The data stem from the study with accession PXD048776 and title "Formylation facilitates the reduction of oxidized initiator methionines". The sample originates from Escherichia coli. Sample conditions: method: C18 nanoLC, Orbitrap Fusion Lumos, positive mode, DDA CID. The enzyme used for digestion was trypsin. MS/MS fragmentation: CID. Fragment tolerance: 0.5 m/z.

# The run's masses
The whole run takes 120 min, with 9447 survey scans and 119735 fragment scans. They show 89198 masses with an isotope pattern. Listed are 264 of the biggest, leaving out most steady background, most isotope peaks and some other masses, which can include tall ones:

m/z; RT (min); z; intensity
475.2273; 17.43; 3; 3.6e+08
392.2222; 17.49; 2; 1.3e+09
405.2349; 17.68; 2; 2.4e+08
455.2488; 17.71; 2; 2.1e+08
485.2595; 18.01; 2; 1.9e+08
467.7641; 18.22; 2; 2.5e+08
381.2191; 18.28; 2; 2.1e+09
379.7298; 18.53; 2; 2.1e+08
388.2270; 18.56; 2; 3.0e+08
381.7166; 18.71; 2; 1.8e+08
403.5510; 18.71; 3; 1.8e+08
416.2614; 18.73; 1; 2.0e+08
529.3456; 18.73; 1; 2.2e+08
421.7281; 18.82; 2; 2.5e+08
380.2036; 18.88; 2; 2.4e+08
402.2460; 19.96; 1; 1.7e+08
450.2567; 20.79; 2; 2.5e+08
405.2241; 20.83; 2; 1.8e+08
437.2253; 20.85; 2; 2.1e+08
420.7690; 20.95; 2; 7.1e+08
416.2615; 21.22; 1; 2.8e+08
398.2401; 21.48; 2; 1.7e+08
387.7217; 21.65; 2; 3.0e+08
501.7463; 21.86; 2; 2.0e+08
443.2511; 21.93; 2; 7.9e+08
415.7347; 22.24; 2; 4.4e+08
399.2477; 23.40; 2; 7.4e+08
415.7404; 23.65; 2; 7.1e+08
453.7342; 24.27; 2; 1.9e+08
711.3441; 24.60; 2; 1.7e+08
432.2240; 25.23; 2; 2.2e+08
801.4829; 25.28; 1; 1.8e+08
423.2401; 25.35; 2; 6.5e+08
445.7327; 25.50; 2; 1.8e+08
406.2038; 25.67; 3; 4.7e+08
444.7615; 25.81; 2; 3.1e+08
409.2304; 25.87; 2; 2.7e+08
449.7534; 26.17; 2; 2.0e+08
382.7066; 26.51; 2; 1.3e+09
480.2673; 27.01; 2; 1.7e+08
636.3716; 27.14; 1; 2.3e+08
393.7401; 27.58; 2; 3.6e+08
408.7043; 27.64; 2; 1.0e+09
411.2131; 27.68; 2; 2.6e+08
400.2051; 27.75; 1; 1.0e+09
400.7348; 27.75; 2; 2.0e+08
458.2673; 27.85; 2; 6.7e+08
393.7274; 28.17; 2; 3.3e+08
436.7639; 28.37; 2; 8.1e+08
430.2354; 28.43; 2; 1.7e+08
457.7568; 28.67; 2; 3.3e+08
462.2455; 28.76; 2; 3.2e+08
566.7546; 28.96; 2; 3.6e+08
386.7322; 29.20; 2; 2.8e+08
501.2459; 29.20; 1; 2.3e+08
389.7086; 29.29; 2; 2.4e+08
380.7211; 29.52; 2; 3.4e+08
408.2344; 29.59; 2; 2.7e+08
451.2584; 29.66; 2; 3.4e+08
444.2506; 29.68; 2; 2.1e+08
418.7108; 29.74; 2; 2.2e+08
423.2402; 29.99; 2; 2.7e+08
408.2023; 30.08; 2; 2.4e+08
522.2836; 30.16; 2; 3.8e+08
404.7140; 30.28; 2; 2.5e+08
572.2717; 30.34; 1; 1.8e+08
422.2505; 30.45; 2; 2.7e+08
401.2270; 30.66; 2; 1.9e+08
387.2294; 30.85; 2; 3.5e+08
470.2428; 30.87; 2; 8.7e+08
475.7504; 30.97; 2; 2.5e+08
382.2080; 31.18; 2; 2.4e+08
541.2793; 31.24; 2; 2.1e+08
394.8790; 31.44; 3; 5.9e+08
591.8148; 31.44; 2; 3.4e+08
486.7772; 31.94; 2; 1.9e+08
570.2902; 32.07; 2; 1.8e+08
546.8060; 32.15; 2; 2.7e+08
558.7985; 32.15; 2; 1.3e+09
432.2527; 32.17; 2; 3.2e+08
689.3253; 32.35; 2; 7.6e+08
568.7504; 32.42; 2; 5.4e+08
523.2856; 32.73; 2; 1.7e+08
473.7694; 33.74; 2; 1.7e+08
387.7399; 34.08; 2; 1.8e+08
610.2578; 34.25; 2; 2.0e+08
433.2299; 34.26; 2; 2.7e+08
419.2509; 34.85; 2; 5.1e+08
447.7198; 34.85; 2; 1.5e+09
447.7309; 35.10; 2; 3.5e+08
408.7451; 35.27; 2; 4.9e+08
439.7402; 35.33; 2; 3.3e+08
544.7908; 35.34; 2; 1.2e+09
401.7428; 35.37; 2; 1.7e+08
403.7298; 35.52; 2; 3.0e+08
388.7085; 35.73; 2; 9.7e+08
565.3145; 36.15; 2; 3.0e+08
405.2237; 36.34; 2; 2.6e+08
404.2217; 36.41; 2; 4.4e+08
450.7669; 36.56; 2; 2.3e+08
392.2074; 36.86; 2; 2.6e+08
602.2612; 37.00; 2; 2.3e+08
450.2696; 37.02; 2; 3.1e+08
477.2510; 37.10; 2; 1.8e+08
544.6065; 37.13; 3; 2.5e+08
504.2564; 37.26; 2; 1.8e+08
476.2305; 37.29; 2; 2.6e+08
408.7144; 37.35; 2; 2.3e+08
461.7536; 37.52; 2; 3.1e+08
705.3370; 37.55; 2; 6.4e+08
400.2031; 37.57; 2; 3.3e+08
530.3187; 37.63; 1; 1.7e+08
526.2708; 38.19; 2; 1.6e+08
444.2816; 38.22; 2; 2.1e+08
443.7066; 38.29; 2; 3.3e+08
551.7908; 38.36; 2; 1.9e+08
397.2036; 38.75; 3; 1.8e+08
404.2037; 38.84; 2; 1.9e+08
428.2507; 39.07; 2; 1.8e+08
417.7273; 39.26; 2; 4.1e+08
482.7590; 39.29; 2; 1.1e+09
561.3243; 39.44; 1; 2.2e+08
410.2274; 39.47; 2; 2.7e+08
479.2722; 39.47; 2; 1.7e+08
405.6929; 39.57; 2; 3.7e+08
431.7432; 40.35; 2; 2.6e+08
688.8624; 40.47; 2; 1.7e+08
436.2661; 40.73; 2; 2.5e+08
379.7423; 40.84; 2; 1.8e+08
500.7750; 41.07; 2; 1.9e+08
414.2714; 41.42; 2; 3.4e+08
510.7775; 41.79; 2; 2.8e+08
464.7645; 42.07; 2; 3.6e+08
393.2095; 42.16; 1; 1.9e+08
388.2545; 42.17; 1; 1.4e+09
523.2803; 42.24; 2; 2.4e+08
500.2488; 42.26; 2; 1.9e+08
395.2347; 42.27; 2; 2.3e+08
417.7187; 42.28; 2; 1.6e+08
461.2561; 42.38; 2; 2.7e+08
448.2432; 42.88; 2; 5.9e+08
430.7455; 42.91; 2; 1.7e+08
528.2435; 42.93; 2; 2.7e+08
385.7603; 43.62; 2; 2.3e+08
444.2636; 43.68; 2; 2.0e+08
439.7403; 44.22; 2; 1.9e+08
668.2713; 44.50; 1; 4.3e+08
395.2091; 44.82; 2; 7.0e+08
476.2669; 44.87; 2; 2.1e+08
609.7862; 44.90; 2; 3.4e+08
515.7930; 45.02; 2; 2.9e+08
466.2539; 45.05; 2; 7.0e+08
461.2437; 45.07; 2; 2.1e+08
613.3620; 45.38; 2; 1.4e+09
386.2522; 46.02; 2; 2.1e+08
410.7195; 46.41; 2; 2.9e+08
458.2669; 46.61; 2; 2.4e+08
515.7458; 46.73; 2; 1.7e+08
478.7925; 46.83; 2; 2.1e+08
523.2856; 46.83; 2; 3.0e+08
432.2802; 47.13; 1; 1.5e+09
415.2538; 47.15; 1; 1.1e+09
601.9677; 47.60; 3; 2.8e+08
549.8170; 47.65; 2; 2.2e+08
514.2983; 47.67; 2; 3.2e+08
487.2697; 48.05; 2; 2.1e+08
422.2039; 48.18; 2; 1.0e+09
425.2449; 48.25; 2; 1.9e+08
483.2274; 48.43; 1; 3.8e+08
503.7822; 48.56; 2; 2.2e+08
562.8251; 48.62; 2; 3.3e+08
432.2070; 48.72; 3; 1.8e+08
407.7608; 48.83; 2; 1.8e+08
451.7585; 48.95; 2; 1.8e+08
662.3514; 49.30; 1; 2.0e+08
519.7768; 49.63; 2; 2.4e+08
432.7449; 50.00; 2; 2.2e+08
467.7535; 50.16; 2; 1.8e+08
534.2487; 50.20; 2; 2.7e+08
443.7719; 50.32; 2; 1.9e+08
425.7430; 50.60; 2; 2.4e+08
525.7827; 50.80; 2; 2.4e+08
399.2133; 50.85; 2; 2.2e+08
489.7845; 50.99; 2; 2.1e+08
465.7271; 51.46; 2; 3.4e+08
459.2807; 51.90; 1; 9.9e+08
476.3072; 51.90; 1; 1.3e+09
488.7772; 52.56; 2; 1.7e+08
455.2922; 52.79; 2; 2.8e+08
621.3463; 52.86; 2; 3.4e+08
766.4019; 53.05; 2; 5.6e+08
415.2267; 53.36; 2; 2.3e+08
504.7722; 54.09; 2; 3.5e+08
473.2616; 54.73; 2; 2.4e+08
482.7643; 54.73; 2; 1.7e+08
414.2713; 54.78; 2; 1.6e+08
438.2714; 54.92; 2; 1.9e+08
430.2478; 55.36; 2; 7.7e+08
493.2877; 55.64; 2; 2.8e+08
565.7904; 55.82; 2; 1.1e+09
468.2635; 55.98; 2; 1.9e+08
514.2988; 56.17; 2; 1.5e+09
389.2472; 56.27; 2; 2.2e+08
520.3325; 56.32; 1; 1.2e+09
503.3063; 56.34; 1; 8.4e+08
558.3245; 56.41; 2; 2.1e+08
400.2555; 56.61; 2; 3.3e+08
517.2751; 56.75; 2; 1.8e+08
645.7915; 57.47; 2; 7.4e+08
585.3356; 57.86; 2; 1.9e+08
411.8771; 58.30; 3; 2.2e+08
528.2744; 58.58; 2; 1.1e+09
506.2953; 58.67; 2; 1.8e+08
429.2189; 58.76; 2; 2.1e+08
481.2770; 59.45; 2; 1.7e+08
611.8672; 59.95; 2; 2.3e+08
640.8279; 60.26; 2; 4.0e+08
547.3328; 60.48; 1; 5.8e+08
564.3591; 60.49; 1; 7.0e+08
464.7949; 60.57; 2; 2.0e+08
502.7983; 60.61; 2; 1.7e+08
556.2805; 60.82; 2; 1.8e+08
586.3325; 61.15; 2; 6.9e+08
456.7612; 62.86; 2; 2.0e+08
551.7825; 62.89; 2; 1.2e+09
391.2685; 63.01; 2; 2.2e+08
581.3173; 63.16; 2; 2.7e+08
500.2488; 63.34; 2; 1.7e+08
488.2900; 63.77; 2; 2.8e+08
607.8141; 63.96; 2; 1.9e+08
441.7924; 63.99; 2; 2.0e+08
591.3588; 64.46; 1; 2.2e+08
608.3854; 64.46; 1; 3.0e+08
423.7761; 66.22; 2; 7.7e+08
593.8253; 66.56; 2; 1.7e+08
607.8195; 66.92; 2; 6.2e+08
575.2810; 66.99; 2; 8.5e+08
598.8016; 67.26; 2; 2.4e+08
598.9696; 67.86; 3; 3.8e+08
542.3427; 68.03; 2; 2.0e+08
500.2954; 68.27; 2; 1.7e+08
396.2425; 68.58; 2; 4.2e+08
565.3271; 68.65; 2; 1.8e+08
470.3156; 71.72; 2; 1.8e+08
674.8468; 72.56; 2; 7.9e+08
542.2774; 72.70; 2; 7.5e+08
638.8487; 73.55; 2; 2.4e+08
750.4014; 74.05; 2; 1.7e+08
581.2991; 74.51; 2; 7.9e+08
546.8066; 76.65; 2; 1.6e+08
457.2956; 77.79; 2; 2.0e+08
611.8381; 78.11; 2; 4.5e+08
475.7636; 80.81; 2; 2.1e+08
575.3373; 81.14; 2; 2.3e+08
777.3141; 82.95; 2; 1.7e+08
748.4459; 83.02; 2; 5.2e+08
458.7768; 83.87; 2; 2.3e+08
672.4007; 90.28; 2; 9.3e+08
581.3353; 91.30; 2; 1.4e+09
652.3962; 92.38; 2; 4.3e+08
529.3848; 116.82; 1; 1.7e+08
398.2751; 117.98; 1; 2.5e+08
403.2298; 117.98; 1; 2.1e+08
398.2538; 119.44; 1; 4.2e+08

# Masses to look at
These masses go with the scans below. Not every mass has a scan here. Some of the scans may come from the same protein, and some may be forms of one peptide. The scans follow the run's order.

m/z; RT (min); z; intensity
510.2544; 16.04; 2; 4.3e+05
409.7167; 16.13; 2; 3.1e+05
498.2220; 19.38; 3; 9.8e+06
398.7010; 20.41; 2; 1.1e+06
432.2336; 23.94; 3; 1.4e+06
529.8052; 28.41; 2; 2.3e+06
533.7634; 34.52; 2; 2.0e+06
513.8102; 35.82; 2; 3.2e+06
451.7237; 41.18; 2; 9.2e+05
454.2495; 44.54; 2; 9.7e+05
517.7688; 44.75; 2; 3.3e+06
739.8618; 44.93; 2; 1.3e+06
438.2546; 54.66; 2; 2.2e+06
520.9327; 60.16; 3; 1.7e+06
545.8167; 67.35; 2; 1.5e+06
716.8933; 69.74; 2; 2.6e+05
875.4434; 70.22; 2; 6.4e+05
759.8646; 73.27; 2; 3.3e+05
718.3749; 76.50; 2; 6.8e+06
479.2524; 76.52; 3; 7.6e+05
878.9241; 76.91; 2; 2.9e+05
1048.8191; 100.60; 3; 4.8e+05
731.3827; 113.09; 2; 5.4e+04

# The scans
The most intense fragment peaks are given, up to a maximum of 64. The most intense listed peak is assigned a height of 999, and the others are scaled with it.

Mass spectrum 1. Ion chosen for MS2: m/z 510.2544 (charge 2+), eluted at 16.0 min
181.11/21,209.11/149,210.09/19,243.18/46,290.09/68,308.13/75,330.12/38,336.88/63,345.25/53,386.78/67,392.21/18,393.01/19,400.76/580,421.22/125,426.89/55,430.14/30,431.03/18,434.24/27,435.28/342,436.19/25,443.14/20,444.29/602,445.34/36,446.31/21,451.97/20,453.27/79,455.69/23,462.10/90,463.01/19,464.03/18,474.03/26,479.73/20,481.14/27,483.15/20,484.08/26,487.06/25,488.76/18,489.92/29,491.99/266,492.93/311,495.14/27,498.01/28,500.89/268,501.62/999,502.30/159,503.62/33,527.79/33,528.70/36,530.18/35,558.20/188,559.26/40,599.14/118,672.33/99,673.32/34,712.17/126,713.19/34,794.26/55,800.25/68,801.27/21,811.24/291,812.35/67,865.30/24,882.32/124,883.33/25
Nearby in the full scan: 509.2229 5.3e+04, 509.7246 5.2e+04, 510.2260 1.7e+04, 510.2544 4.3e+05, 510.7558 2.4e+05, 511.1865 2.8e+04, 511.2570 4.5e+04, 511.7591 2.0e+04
Top hit: HAVIHNQSN - very high
Ions assigned:
- 501.62: parent-18^2+
- 444.29: b8^2+
- 400.76: b7^2+
- 435.28: b8-18^2+
- 811.24: y7
- 558.20: b5
- 209.11: b2
- 712.17: y6
- 421.22: b4
- 882.32: y8
- 599.14: y5
- 672.33: b6
- 462.10: y4
- 308.13: b3
- 800.25: b7
- 290.09: b3-18
- 812.35: y7 13C
- 794.26: y7-17
- 559.26: b5 13C
- 330.12: y3-18
- 713.19: y6 13C
- 673.32: b6 13C
- 883.33: y8 13C
- 865.30: y8-17
- 801.27: b7 13C
- 181.11: a2
- 463.01: y4 13C

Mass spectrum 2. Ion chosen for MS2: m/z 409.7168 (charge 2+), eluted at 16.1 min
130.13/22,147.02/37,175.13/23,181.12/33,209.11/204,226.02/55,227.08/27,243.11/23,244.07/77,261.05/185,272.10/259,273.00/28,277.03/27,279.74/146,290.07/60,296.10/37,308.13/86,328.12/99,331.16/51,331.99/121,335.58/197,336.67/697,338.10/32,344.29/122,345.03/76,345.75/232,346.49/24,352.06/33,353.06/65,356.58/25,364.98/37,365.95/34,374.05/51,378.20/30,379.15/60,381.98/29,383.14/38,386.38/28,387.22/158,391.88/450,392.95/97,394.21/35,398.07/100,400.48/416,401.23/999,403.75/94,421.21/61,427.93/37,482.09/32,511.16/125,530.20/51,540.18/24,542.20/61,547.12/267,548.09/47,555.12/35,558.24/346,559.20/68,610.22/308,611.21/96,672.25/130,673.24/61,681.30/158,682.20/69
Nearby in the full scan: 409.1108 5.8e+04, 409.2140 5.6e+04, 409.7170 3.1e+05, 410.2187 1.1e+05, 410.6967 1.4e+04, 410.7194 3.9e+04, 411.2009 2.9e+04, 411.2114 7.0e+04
Against scan 1, this peptide measures about 201.08 Da lighter. The peaks in common include that scan's b2, b3, b4, b5 and b6. Shifted by that mass: that scan's y4 to 261.05 (y2 here), y5 to 398.07 (y3 here), y6 to 511.16 (y4 here), y7 to 610.22 (y5 here), y8 to 681.30 (y6 here).
Top hit: HAVIHNQ - very high
Ions assigned:
- 336.67: b6^2+
- 400.48: parent-18^2+
- 558.24: b5
- 610.22: y5
- 209.11: b2
- 261.05: y2
- 681.30: y6
- 279.74: b5^2+
- 672.25: b6
- 511.16: y4
- 398.07: y3
- 611.21: y5 13C
- 308.13: b3
- 244.07: y2-17
- 682.20: y6 13C
- 559.20: b5 13C
- 421.21: b4
- 673.24: b6 13C
- 290.07: b3-18
- 147.02: y1
- 181.12: a2
- 540.18: b5-18

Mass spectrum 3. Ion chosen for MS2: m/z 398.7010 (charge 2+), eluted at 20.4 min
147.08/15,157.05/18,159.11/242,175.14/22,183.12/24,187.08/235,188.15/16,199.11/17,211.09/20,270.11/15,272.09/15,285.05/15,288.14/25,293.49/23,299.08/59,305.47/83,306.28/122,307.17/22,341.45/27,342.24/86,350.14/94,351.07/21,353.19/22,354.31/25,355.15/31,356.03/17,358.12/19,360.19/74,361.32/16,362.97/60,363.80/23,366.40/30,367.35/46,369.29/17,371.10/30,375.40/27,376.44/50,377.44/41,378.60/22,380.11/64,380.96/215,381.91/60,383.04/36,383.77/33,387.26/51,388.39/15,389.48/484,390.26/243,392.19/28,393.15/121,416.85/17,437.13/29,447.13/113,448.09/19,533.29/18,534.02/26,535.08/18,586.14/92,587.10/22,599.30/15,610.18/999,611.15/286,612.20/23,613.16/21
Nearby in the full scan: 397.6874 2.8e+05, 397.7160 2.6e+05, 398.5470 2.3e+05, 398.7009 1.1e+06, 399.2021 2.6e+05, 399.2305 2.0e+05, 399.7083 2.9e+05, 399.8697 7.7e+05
Top hit: SVYSGQR - high
Ions assigned:
- 610.18: y5
- 389.48: parent-18^2+
- 611.15: y5 13C
- 159.11: a2
- 187.08: b2
- 447.13: y4
- 350.14: b3
- 342.24: y3-18
- 360.19: y3
- 437.13: b4
- 175.14: y1
- 351.07: b3 13C
- 448.09: y4 13C
- 361.32: y3 13C

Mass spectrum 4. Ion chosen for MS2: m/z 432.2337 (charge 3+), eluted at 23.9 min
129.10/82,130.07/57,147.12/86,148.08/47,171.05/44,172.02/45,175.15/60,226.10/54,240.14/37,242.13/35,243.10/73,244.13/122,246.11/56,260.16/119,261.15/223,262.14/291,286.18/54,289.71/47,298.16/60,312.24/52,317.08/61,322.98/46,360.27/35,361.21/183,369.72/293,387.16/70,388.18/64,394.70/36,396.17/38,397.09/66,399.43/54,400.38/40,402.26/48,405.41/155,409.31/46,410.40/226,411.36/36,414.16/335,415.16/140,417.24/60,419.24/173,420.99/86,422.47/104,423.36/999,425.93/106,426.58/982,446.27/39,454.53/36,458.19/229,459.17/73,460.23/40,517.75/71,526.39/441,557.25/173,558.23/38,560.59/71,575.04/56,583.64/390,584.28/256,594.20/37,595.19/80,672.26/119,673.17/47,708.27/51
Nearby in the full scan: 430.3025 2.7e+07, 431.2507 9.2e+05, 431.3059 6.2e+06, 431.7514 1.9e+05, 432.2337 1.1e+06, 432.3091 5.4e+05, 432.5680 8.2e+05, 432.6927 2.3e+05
Top hit: KN[Deamidated]NQHDVAIVR - low; or KNN[Deamidated]QHDVAIVR - very low; or KNNQ[Deamidated]HDVAIVR - very low
The peaks do not settle the modification site.
Ions assigned (first sequence):
- 426.58: parent-18^3+
- 526.39: y9^2+
- 583.64: y10^2+
- 369.72: b6^2+
- 458.19: y4
- 419.24: b7^2+
- 557.25: y5
- 405.41: y7^2+
- 244.13: b2
- 672.26: y6
- 459.17: y4 13C
- 387.16: y3
- 175.15: y1
- 673.17: y6 13C
- 558.23: y5 13C

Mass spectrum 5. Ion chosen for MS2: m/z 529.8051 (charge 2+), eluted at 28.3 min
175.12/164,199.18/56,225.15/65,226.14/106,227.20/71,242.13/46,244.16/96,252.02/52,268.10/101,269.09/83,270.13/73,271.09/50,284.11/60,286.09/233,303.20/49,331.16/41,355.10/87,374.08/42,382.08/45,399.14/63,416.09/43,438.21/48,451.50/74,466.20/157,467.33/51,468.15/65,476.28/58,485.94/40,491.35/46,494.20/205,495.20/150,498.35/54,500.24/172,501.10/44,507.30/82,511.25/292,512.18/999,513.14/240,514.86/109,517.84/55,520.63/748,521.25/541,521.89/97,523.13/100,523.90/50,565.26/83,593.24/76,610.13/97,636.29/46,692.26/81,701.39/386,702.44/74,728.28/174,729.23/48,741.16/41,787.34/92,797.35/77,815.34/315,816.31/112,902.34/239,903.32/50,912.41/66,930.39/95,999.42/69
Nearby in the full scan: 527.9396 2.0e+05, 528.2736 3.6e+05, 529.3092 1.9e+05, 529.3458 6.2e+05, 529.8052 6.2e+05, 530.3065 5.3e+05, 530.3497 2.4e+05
Top hit: RPLVVM[Dioxidation]SPK - high
Ions assigned:
- 520.63: parent-18^2+
- 815.34: b7
- 902.34: y8
- 494.20: y4
- 728.28: b6
- 466.20: b4
- 816.31: b7 13C
- 226.14: a2 or y2-18
- 244.16: y2
- 787.34: y7-18 or a7
- 565.26: b5
- 692.26: y6
- 797.35: b7-18
- 593.24: y5
- 912.41: b8
- 467.33: b4 13C
- 903.32: y8 13C
- 438.21: a4
- 729.23: b6 13C
- 331.16: y3

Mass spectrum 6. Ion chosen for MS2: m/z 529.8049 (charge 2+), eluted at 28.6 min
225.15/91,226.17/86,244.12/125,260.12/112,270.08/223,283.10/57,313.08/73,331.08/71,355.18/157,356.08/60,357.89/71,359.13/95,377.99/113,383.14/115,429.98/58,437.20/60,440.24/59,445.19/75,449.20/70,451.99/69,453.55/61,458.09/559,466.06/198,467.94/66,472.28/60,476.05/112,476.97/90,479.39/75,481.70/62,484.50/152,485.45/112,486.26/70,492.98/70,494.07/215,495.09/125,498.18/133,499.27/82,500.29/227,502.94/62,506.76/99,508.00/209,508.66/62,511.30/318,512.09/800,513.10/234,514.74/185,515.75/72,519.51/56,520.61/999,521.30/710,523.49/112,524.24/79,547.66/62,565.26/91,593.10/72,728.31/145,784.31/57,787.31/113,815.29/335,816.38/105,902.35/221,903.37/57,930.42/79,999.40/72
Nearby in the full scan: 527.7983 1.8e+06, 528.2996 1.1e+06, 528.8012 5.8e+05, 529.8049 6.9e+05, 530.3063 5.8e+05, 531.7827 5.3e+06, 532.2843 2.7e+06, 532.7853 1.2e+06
The same precursor as scan 5 and at about the same time. The peaks in common include scan 5's b5, b6, b7, y2, y3, y4, y5 and y8.
Top hit: RPLVVM[Dioxidation]SPK - high
Ions assigned:
- 520.61: parent-18^2+
- 815.29: b7
- 902.35: y8
- 494.07: y4
- 466.06: b4
- 728.31: b6
- 244.12: y2
- 787.31: y7-18 or a7
- 476.05: y4-18
- 816.38: b7 13C
- 565.26: b5
- 313.08: y3-18
- 593.10: y5
- 331.08: y3
- 449.20: b4-17
- 903.37: y8 13C

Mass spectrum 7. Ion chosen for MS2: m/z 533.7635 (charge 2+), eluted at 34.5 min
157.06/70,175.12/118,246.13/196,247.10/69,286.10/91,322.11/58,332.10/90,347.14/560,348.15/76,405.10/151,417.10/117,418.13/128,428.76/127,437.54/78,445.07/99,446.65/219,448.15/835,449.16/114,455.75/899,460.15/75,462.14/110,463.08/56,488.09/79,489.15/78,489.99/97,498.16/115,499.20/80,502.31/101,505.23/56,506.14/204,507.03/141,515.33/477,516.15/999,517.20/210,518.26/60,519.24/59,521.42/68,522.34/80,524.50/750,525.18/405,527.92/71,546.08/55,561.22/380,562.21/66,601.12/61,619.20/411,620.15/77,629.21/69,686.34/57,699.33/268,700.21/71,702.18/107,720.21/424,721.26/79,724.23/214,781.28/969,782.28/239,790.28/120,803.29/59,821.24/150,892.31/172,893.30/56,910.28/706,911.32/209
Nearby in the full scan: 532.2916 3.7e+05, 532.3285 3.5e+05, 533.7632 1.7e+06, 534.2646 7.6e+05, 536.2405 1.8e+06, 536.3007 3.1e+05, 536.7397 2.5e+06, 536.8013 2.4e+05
Top hit: GVEGM[Dioxidation]ITTAR - high
Ions assigned:
- 781.28: y7
- 455.75: y8^2+
- 448.15: y4
- 524.50: parent-18^2+
- 910.28: y8
- 347.14: y3
- 720.21: b7
- 619.20: b6
- 561.22: y5
- 782.28: y7 13C
- 724.23: y6
- 911.32: y8 13C
- 506.14: b5
- 246.13: y2
- 892.31: b9
- 821.24: b8
- 175.12: y1
- 449.16: y4 13C
- 702.18: b7-18
- 286.10: b3
- 721.26: b7 13C
- 488.09: b5-18
- 620.15: b6 13C
- 562.21: y5 13C
- 601.12: b6-18
- 803.29: b8-18
- 505.23: y9^2+

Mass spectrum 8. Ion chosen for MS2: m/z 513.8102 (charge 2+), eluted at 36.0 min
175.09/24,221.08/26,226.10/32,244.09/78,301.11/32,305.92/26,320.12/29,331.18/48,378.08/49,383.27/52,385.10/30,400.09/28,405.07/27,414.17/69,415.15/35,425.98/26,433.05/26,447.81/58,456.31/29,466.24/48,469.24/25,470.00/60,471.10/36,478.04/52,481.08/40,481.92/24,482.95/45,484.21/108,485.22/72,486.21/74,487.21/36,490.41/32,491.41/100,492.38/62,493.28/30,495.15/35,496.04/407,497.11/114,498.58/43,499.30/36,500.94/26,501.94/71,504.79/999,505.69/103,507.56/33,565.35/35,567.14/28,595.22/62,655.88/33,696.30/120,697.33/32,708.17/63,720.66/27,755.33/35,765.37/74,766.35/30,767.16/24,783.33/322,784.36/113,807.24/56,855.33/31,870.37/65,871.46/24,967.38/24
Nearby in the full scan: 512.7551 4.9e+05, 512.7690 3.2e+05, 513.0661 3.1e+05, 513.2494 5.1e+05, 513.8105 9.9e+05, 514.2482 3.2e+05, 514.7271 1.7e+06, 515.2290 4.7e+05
Relative to scan 6, the neutral mass is about 31.99 Da lighter. The peaks in common include that scan's b4, b5, y2 and y3. Moved by the same mass: scan 6's b6 to 696.30, b7 to 783.33, y8 to 870.37.
Top hit: RPLVVMSPK - very high
Ions assigned:
- 504.79: parent-18^2+
- 783.33: b7
- 696.30: b6
- 784.36: b7 13C
- 244.09: y2
- 765.37: b7-18
- 870.37: y8
- 331.18: y3
- 466.24: b4
- 565.35: b5
- 697.33: b6 13C
- 871.46: y8 13C

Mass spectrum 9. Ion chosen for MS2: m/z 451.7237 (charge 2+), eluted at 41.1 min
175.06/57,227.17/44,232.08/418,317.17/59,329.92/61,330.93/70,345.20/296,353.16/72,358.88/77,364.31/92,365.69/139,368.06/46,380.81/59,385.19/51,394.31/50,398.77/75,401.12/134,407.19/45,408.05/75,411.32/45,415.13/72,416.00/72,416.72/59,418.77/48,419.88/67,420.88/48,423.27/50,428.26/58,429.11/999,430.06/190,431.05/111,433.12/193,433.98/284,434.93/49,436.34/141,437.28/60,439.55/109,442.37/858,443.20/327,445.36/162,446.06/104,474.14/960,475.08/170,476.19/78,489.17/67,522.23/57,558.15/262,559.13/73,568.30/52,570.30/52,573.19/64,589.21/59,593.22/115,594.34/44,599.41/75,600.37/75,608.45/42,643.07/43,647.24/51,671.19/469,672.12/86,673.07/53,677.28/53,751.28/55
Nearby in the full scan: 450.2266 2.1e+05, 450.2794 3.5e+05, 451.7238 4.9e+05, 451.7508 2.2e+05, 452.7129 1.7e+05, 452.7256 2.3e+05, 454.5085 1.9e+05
Top hit: [Gln->pyro-Glu]-QM[Oxidation]AVEIGR - high
Ions assigned:
- 429.11: b4
- 474.14: y4
- 442.37: parent-18^2+
- 671.19: b6
- 232.08: y2
- 345.20: y3
- 558.15: b5
- 430.06: b4 13C
- 475.08: y4 13C
- 401.12: a4
- 672.12: b6 13C
- 559.13: b5 13C
- 573.19: y5
- 175.06: y1

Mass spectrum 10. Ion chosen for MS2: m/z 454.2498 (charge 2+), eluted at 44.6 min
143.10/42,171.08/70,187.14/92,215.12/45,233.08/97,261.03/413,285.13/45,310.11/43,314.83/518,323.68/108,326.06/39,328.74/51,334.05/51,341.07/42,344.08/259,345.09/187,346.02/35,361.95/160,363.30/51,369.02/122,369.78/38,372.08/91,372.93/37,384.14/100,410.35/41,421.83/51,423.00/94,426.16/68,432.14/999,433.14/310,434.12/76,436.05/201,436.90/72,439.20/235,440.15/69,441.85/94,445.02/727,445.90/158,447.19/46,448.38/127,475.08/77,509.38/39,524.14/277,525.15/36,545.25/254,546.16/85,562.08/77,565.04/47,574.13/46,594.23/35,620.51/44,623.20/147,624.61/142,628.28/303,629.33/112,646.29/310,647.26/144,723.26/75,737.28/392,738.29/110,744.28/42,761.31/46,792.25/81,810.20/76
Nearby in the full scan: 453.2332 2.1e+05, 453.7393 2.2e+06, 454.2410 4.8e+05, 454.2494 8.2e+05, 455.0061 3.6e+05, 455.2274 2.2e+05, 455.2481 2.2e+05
Top hit: GLNVTIM[Dioxidation]K - high
Ions assigned:
- 445.02: parent-18^2+
- 737.28: y6
- 524.14: y4
- 623.20: y5
- 369.02: y6^2+
- 738.29: y6 13C
- 384.14: b4
- 423.00: y3
- 171.08: b2
- 761.31: b7
- 285.13: b3
- 310.11: y2
- 744.28: b7-17
- 143.10: a2
- 525.15: y4 13C

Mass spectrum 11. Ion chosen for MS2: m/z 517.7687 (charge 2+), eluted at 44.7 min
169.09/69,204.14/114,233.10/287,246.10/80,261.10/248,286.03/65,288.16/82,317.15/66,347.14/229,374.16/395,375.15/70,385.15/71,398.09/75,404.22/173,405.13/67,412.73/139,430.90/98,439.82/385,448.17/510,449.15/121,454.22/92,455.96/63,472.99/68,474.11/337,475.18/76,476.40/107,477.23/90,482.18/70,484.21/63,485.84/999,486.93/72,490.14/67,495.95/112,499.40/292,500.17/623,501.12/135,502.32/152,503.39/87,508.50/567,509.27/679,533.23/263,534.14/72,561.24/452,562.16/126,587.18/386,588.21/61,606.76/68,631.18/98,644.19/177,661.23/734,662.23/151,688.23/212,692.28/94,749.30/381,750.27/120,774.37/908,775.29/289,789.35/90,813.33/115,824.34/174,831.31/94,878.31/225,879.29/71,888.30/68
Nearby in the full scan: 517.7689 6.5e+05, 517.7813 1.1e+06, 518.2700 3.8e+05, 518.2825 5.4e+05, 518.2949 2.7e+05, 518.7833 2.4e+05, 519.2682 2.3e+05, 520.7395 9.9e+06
Against scan 7, the neutral mass is about 31.99 Da lighter. Shared peaks include that scan's b3, y2, y3, y4 and y5. Moved by the same mass: that scan's b5 to 474.11, b6 to 587.18, b7 to 688.23, b8 to 789.35, y6 to 692.28.
Top hit: GVEGMITTAR - very high
Ions assigned:
- 508.50: parent-18^2+
- 448.17: y4
- 561.24: y5
- 587.18: b6
- 439.82: y8^2+
- 749.30: y7
- 474.11: b5
- 347.14: y3
- 878.31: y8
- 688.23: b7
- 562.16: y5 13C
- 449.15: y4 13C
- 750.27: y7 13C
- 692.28: y6
- 789.35: b8
- 246.10: y2
- 475.18: b5 13C
- 879.29: y8 13C
- 286.03: b3
- 588.21: b6 13C

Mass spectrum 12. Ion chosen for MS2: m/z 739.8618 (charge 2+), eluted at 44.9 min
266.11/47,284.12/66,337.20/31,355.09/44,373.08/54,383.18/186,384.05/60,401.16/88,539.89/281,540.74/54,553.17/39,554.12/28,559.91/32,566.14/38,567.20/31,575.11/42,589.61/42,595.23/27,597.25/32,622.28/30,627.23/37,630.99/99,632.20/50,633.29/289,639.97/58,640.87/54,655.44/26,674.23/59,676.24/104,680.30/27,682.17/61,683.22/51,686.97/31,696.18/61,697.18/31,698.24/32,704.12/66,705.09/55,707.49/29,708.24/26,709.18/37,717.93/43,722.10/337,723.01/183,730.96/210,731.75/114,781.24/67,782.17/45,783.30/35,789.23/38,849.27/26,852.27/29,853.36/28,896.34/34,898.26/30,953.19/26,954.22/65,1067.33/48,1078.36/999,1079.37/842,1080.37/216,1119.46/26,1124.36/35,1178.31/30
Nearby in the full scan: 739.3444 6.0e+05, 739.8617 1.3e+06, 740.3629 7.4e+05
Top hit: ISTVPEAVEM[Dioxidation]QSR - high
Ions assigned:
- 1078.36: y9
- 1079.37: y9 13C
- 539.89: y9^2+
- 730.96: parent-18^2+
- 383.18: b4-18
- 630.99: y11-18^2+
- 401.16: b4
- 781.24: y6
- 284.12: b3-18
- 682.17: y5
- 384.05: b4-18 13C
- 553.17: y4
- 627.23: b6
- 698.24: b7
- 852.27: y7
- 680.30: b7-18

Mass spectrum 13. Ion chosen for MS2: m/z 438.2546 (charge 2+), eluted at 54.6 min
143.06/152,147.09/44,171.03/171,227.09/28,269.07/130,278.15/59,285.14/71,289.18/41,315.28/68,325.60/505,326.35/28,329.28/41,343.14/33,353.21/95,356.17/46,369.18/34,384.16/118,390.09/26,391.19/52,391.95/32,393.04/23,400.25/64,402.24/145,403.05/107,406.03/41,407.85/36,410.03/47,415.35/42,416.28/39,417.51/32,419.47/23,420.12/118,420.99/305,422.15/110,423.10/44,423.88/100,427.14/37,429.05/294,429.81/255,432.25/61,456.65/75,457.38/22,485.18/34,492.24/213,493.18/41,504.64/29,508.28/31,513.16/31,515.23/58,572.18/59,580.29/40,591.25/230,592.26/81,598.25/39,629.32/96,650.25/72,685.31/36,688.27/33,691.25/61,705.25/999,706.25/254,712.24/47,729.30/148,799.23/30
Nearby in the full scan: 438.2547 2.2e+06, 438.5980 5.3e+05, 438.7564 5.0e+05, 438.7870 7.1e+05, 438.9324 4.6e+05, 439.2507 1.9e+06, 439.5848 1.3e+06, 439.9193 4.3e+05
Relative to scan 10, the neutral mass is about 31.99 Da lighter. Recurring here: scan 10's b2, b3 and b4. Moved by the same mass: that scan's b7 to 729.30, y2 to 278.15, y3 to 391.19, y4 to 492.24, y5 to 591.25.
Top hit: GLNVTIMK - very high
Ions assigned:
- 705.25: y6
- 429.05: parent-18^2+
- 706.25: y6 13C
- 591.25: y5
- 492.24: y4
- 171.03: b2
- 143.06: a2
- 729.30: b7
- 384.16: b4
- 353.21: y6^2+
- 592.26: y5 13C
- 285.14: b3
- 278.15: y2
- 391.19: y3
- 712.24: b7-17
- 356.17: a4
- 147.09: y1
- 493.18: y4 13C
- 580.29: b6-18
- 598.25: b6
- 485.18: b5
- 688.27: y6-17

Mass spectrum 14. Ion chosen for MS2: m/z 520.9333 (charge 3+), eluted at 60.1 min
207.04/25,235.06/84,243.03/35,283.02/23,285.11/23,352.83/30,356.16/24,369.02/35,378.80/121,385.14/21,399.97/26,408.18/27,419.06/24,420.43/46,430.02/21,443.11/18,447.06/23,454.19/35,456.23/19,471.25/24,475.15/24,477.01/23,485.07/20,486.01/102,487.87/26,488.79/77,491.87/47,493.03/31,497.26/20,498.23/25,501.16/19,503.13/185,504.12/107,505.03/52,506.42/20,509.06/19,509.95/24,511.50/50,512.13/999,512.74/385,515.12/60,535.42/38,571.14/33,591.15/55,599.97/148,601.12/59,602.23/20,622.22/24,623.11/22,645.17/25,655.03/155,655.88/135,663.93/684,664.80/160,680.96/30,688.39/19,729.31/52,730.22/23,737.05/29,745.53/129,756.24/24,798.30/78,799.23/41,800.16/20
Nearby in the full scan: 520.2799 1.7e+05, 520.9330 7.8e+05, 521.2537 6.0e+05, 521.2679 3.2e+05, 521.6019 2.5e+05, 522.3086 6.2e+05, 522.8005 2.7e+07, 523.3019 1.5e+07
Top hit: AM[Dioxidation]QEVLQQFAHVK - high
Ions assigned:
- 663.93: y11^2+
- 655.03: y11-18^2+
- 599.97: y10^2+
- 745.53: y12^2+
- 486.01: y8^2+
- 235.06: b2
- 591.15: b5
- 729.31: y6
- 454.19: y4
- 207.04: a2
- 730.22: y6 13C

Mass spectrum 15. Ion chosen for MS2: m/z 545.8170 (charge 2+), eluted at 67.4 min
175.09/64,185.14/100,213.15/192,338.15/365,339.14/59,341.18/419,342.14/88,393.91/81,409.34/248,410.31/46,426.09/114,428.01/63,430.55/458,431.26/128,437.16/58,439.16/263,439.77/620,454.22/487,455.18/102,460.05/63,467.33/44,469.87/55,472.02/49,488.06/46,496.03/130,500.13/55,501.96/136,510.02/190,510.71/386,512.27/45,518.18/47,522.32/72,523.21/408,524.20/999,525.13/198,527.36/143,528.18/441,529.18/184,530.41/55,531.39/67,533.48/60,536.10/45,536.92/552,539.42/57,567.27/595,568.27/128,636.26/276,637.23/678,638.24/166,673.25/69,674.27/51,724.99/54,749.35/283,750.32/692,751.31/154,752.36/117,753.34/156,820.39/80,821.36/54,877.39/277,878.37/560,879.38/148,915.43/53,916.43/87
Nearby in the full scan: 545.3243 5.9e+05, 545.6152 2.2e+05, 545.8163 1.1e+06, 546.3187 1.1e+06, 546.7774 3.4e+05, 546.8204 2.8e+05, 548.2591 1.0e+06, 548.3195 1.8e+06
Top hit: VLQLIN[Deamidated]AYR - high
Ions assigned:
- 524.20: y4
- 750.32: y6
- 637.23: y5
- 439.77: y7^2+
- 567.27: b5
- 878.37: y7
- 536.92: parent-18^2+
- 454.22: b4
- 341.18: b3
- 338.15: y2
- 525.13: y4 13C
- 213.15: b2
- 638.24: y5 13C
- 753.34: b7
- 751.31: y6 13C
- 879.38: y7 13C
- 568.27: b5 13C
- 455.18: b4 13C
- 185.14: a2
- 916.43: b8
- 175.09: y1
- 437.16: b4-17

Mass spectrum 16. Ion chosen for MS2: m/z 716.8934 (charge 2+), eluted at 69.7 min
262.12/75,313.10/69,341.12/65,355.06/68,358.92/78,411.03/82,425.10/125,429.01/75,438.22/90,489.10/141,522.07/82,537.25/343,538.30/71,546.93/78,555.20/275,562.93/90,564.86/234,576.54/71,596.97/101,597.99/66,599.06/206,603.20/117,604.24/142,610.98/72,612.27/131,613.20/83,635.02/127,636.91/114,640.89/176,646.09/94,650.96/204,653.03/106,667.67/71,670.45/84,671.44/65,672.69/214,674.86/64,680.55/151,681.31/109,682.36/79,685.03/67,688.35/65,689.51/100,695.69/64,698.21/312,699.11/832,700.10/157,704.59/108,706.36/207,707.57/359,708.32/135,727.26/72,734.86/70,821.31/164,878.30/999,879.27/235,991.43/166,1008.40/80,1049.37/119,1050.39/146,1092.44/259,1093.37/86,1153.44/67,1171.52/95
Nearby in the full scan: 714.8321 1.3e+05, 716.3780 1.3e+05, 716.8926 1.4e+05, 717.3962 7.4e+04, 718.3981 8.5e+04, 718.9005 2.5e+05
Top hit: AAVVTLGDPALYSR - very high
Ions assigned:
- 878.30: y8
- 707.57: parent-18^2+
- 537.25: b6-18
- 555.20: b6
- 1092.44: y10
- 879.27: y8 13C
- 706.36: y6
- 991.43: y9
- 821.31: y7
- 612.27: b7
- 425.10: y3
- 1171.52: b12
- 1093.37: y10 13C
- 411.03: y7^2+
- 1008.40: b11
- 546.93: y10^2+
- 262.12: y2
- 727.26: b8
- 313.10: a4
- 1153.44: b12-18
- 688.35: y6-18
- 341.12: b4

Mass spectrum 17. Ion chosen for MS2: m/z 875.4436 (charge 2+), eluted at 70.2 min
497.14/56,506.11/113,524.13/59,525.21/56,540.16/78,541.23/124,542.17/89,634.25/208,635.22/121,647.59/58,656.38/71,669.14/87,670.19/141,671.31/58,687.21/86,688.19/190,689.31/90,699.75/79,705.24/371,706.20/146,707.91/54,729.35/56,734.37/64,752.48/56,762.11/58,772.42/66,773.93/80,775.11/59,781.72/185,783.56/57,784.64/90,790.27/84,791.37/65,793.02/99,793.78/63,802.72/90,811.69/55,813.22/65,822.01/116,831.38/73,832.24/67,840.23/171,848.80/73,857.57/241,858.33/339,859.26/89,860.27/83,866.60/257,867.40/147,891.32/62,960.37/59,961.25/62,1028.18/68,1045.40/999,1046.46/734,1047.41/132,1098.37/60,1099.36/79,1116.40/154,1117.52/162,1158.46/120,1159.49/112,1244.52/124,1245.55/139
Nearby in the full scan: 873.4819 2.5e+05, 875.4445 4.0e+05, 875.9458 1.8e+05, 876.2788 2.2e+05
Top hit: STFQQLPGTGVKPDQF - very high
Ions assigned:
- 1045.40: y10
- 1046.46: y10 13C
- 705.24: b6
- 866.60: parent-18^2+
- 634.25: y5
- 688.19: b6-17
- 1116.40: b11
- 706.20: b6 13C
- 1244.52: b12
- 1158.46: y11
- 506.11: y4
- 793.02: b15^2+
- 689.31: b6-17 13C
- 687.21: b6-18
- 790.27: y7
- 1099.36: b11-17
- 891.32: y8
- 1098.37: b11-18
- 960.37: b9
- 707.91: y13^2+

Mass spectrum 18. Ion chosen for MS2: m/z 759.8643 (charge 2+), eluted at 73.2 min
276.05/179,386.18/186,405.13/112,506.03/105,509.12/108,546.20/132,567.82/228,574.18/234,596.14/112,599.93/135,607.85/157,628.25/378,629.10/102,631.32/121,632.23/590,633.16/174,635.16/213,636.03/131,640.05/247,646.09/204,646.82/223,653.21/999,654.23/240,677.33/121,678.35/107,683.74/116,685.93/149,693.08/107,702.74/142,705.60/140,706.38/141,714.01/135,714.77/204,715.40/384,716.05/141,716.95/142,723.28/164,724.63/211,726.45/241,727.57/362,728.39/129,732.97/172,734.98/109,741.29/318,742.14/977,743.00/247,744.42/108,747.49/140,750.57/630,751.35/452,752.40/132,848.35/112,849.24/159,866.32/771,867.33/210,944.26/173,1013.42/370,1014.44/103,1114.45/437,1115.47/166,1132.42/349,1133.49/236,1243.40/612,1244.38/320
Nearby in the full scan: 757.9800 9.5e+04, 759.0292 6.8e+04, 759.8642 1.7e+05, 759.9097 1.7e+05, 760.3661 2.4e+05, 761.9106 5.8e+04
Top hit: FQETFNVGSFASGK - very high
Ions assigned:
- 653.21: y7 or b5
- 866.32: y9
- 750.57: parent-18^2+
- 1243.40: y12
- 1114.45: y11
- 1013.42: y10
- 1244.38: y12 13C
- 635.16: b5-18
- 867.33: y9 13C
- 276.05: b2
- 1115.47: y11 13C
- 849.24: b7-17
- 405.13: b3
- 848.35: b7-18 or y9-18
- 596.14: y6
- 509.12: y5
- 506.03: b4
- 1014.44: y10 13C

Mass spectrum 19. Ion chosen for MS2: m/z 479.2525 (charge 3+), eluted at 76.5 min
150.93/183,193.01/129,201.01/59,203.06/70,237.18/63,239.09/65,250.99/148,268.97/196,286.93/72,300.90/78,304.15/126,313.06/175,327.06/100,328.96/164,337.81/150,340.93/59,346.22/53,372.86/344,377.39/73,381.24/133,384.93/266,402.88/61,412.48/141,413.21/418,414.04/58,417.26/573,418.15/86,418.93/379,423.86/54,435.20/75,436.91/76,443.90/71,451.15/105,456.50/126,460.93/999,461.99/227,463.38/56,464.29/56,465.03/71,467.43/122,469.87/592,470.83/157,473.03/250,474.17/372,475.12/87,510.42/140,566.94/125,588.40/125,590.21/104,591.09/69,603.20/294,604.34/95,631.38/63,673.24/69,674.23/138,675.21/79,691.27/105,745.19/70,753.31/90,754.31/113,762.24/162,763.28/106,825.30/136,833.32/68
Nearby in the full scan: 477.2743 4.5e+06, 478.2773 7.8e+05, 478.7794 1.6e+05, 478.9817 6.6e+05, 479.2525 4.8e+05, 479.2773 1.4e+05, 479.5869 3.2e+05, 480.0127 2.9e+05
Top hit: FLSELTAAEGLER - very high
Ions assigned:
- 417.26: b8^2+ or y3
- 474.17: y4
- 372.86: y7^2+ or b7-18^2+
- 603.20: y5
- 762.24: b7
- 337.81: y6^2+
- 510.42: b10^2+
- 674.23: y6
- 304.15: y2
- 588.40: y11^2+
- 566.94: b11^2+
- 691.27: b6
- 590.21: b5
- 604.34: y5 13C
- 475.12: y4 13C
- 675.21: y6 13C
- 673.24: b6-18
- 833.32: b8
- 631.38: b12^2+
- 423.86: y8^2+
- 346.22: b6^2+

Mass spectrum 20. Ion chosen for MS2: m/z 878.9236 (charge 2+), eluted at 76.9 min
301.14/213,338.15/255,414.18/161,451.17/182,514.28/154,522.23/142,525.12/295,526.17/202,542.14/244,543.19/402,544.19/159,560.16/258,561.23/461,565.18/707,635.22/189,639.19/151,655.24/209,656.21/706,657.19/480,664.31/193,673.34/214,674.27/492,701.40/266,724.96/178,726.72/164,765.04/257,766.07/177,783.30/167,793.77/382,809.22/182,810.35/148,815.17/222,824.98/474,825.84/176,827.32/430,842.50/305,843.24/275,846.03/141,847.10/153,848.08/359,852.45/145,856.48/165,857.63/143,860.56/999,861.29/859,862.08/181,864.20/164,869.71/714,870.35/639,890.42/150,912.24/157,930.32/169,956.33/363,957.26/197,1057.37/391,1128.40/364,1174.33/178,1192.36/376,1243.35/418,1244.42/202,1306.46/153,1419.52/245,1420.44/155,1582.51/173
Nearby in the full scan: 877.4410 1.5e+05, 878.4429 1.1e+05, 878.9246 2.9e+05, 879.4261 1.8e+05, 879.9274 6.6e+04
Top hit: VATLEDATEM[Dioxidation]VNLYR - high
Ions assigned:
- 869.71: parent-18^2+
- 565.18: y4
- 827.32: y6
- 1243.35: y10
- 1057.37: y8
- 793.77: y13^2+
- 1192.36: b11
- 1128.40: y9
- 956.33: y7
- 338.15: y2
- 1419.52: b13
- 1244.42: y10 13C
- 957.26: y7 13C
- 664.31: y5
- 451.17: y3
- 809.22: y6-18
- 1174.33: b11-18
- 1582.51: b14
- 930.32: b9
- 783.30: b8-18
- 912.24: b9-18
- 1420.44: b13 13C
- 514.28: b5
- 1306.46: b12

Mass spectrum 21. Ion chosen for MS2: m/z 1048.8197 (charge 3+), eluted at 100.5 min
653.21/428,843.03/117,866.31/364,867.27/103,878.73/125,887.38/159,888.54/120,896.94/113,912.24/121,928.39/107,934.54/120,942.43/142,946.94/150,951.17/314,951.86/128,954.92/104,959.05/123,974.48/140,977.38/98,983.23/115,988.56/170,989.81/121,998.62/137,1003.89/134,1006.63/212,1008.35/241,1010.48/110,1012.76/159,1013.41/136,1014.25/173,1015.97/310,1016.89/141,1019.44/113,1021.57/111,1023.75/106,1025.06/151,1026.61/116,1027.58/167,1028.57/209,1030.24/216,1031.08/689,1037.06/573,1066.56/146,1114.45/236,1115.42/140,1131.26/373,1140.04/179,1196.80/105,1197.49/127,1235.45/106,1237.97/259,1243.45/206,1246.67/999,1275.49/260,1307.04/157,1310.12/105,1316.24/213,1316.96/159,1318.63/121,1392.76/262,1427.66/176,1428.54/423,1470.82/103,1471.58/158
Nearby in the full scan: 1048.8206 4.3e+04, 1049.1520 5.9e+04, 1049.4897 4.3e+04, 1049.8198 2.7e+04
Compared with scan 18, the neutral mass is about 1625.72 Da heavier. The peaks in common include that scan's y9, y10, y11 and y12.
Top hit: VADLDPSFHDLTEADFQETFNVGSFASGK - high
Ions assigned:
- 1246.67: b22^2+
- 653.21: y7
- 866.31: y9
- 951.17: b17^2+
- 1015.97: b18^2+ or y28^3+
- 1114.45: y11
- 1316.24: y24^2+
- 1243.45: y12
- 1140.04: b20^2+
- 1427.66: b26^2+
- 887.38: b16^2+
- 1066.56: b19^2+
- 1115.42: y11 13C
- 1013.41: y10
- 1318.63: b24^2+
- 867.27: y9 13C

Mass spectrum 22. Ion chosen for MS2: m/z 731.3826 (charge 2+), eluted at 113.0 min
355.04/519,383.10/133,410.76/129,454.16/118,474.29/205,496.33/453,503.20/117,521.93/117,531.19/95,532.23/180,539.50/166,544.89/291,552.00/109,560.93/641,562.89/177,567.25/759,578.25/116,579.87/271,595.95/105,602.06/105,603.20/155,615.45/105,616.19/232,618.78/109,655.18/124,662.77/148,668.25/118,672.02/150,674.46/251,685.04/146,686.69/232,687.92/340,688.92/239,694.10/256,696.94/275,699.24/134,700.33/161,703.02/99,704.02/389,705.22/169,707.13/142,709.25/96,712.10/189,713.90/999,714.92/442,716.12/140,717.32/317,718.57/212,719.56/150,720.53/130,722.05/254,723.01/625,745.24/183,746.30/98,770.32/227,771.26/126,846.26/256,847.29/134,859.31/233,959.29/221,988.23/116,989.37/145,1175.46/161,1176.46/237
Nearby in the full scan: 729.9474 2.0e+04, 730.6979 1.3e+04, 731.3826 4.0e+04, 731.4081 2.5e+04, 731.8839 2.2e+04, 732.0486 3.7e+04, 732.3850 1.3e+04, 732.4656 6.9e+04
Against scan 19, this peptide measures about 26.01 Da heavier. Shared peaks include scan 19's y4 and y5. Shifted by that mass: that scan's b5 to 616.19, b6 to 717.32, b8 to 859.31.
Top hit: [Delta:H(2)C(2)]-FLSELTAAEGLER - high
Ions assigned:
- 717.32: b6
- 544.89: y10^2+
- 846.26: y8
- 859.31: b8
- 616.19: b5
- 770.32: b7-18
- 959.29: y9
- 474.29: y4
- 745.24: y7
- 1175.46: y11
- 603.20: y5
- 699.24: b6-18
- 847.29: y8 13C
- 771.26: b7-18 13C
- 503.20: b4
- 988.23: b9
- 746.30: y7 13C

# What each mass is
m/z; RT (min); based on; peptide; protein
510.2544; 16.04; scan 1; HAVIHNQSN; sucA
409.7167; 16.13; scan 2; HAVIHNQ; sucA
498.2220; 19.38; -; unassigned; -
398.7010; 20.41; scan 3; SVYSGQR; uvrY
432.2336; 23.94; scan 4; KN[Deamidated]NQHDVAIVR (site uncertain); sucA
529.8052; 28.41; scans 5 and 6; RPLVVM[Dioxidation]SPK; sucA
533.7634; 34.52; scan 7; GVEGM[Dioxidation]ITTAR; pyrG
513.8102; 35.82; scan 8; RPLVVMSPK; sucA
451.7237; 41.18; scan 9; [Gln->pyro-Glu]-QM[Oxidation]AVEIGR; pyrG
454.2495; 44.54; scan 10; GLNVTIM[Dioxidation]K; pyrG
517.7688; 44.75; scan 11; GVEGMITTAR; pyrG
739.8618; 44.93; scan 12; ISTVPEAVEM[Dioxidation]QSR; sucA
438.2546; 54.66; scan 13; GLNVTIMK; pyrG
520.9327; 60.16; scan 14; AM[Dioxidation]QEVLQQFAHVK; sucA
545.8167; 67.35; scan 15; VLQLIN[Deamidated]AYR; sucA
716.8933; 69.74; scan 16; AAVVTLGDPALYSR; yhbS
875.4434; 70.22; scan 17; STFQQLPGTGVKPDQF; sucA
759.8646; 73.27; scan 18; FQETFNVGSFASGK; sucA
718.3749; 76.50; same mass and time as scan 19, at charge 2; FLSELTAAEGLER; sucA
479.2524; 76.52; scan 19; FLSELTAAEGLER; sucA
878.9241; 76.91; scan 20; VATLEDATEM[Dioxidation]VNLYR; sucA
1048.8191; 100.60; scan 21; VADLDPSFHDLTEADFQETFNVGSFASGK; sucA
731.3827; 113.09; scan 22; [Delta:H(2)C(2)]-FLSELTAAEGLER; sucA

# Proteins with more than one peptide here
- Scans 1, 2, 4, 5, 6, 8, 12, 14, 15, 17, 18, 19, 20, 21 and 22: 12 peptides of 2-oxoglutarate dehydrogenase E1 component (sucA, P0AFG5). These scans cover residues 43-58, 92-100, 120-148, 203-215, 496-510, 561-573, 627-635, 771-779, 834-844 and 855-867 of its 933 residues.
- Scans 7, 9, 10, 11 and 13: 3 peptides of CTP synthase (pyrG, P0A7E7). These scans cover residues 33-40, 159-166 and 357-366 of its 545 residues.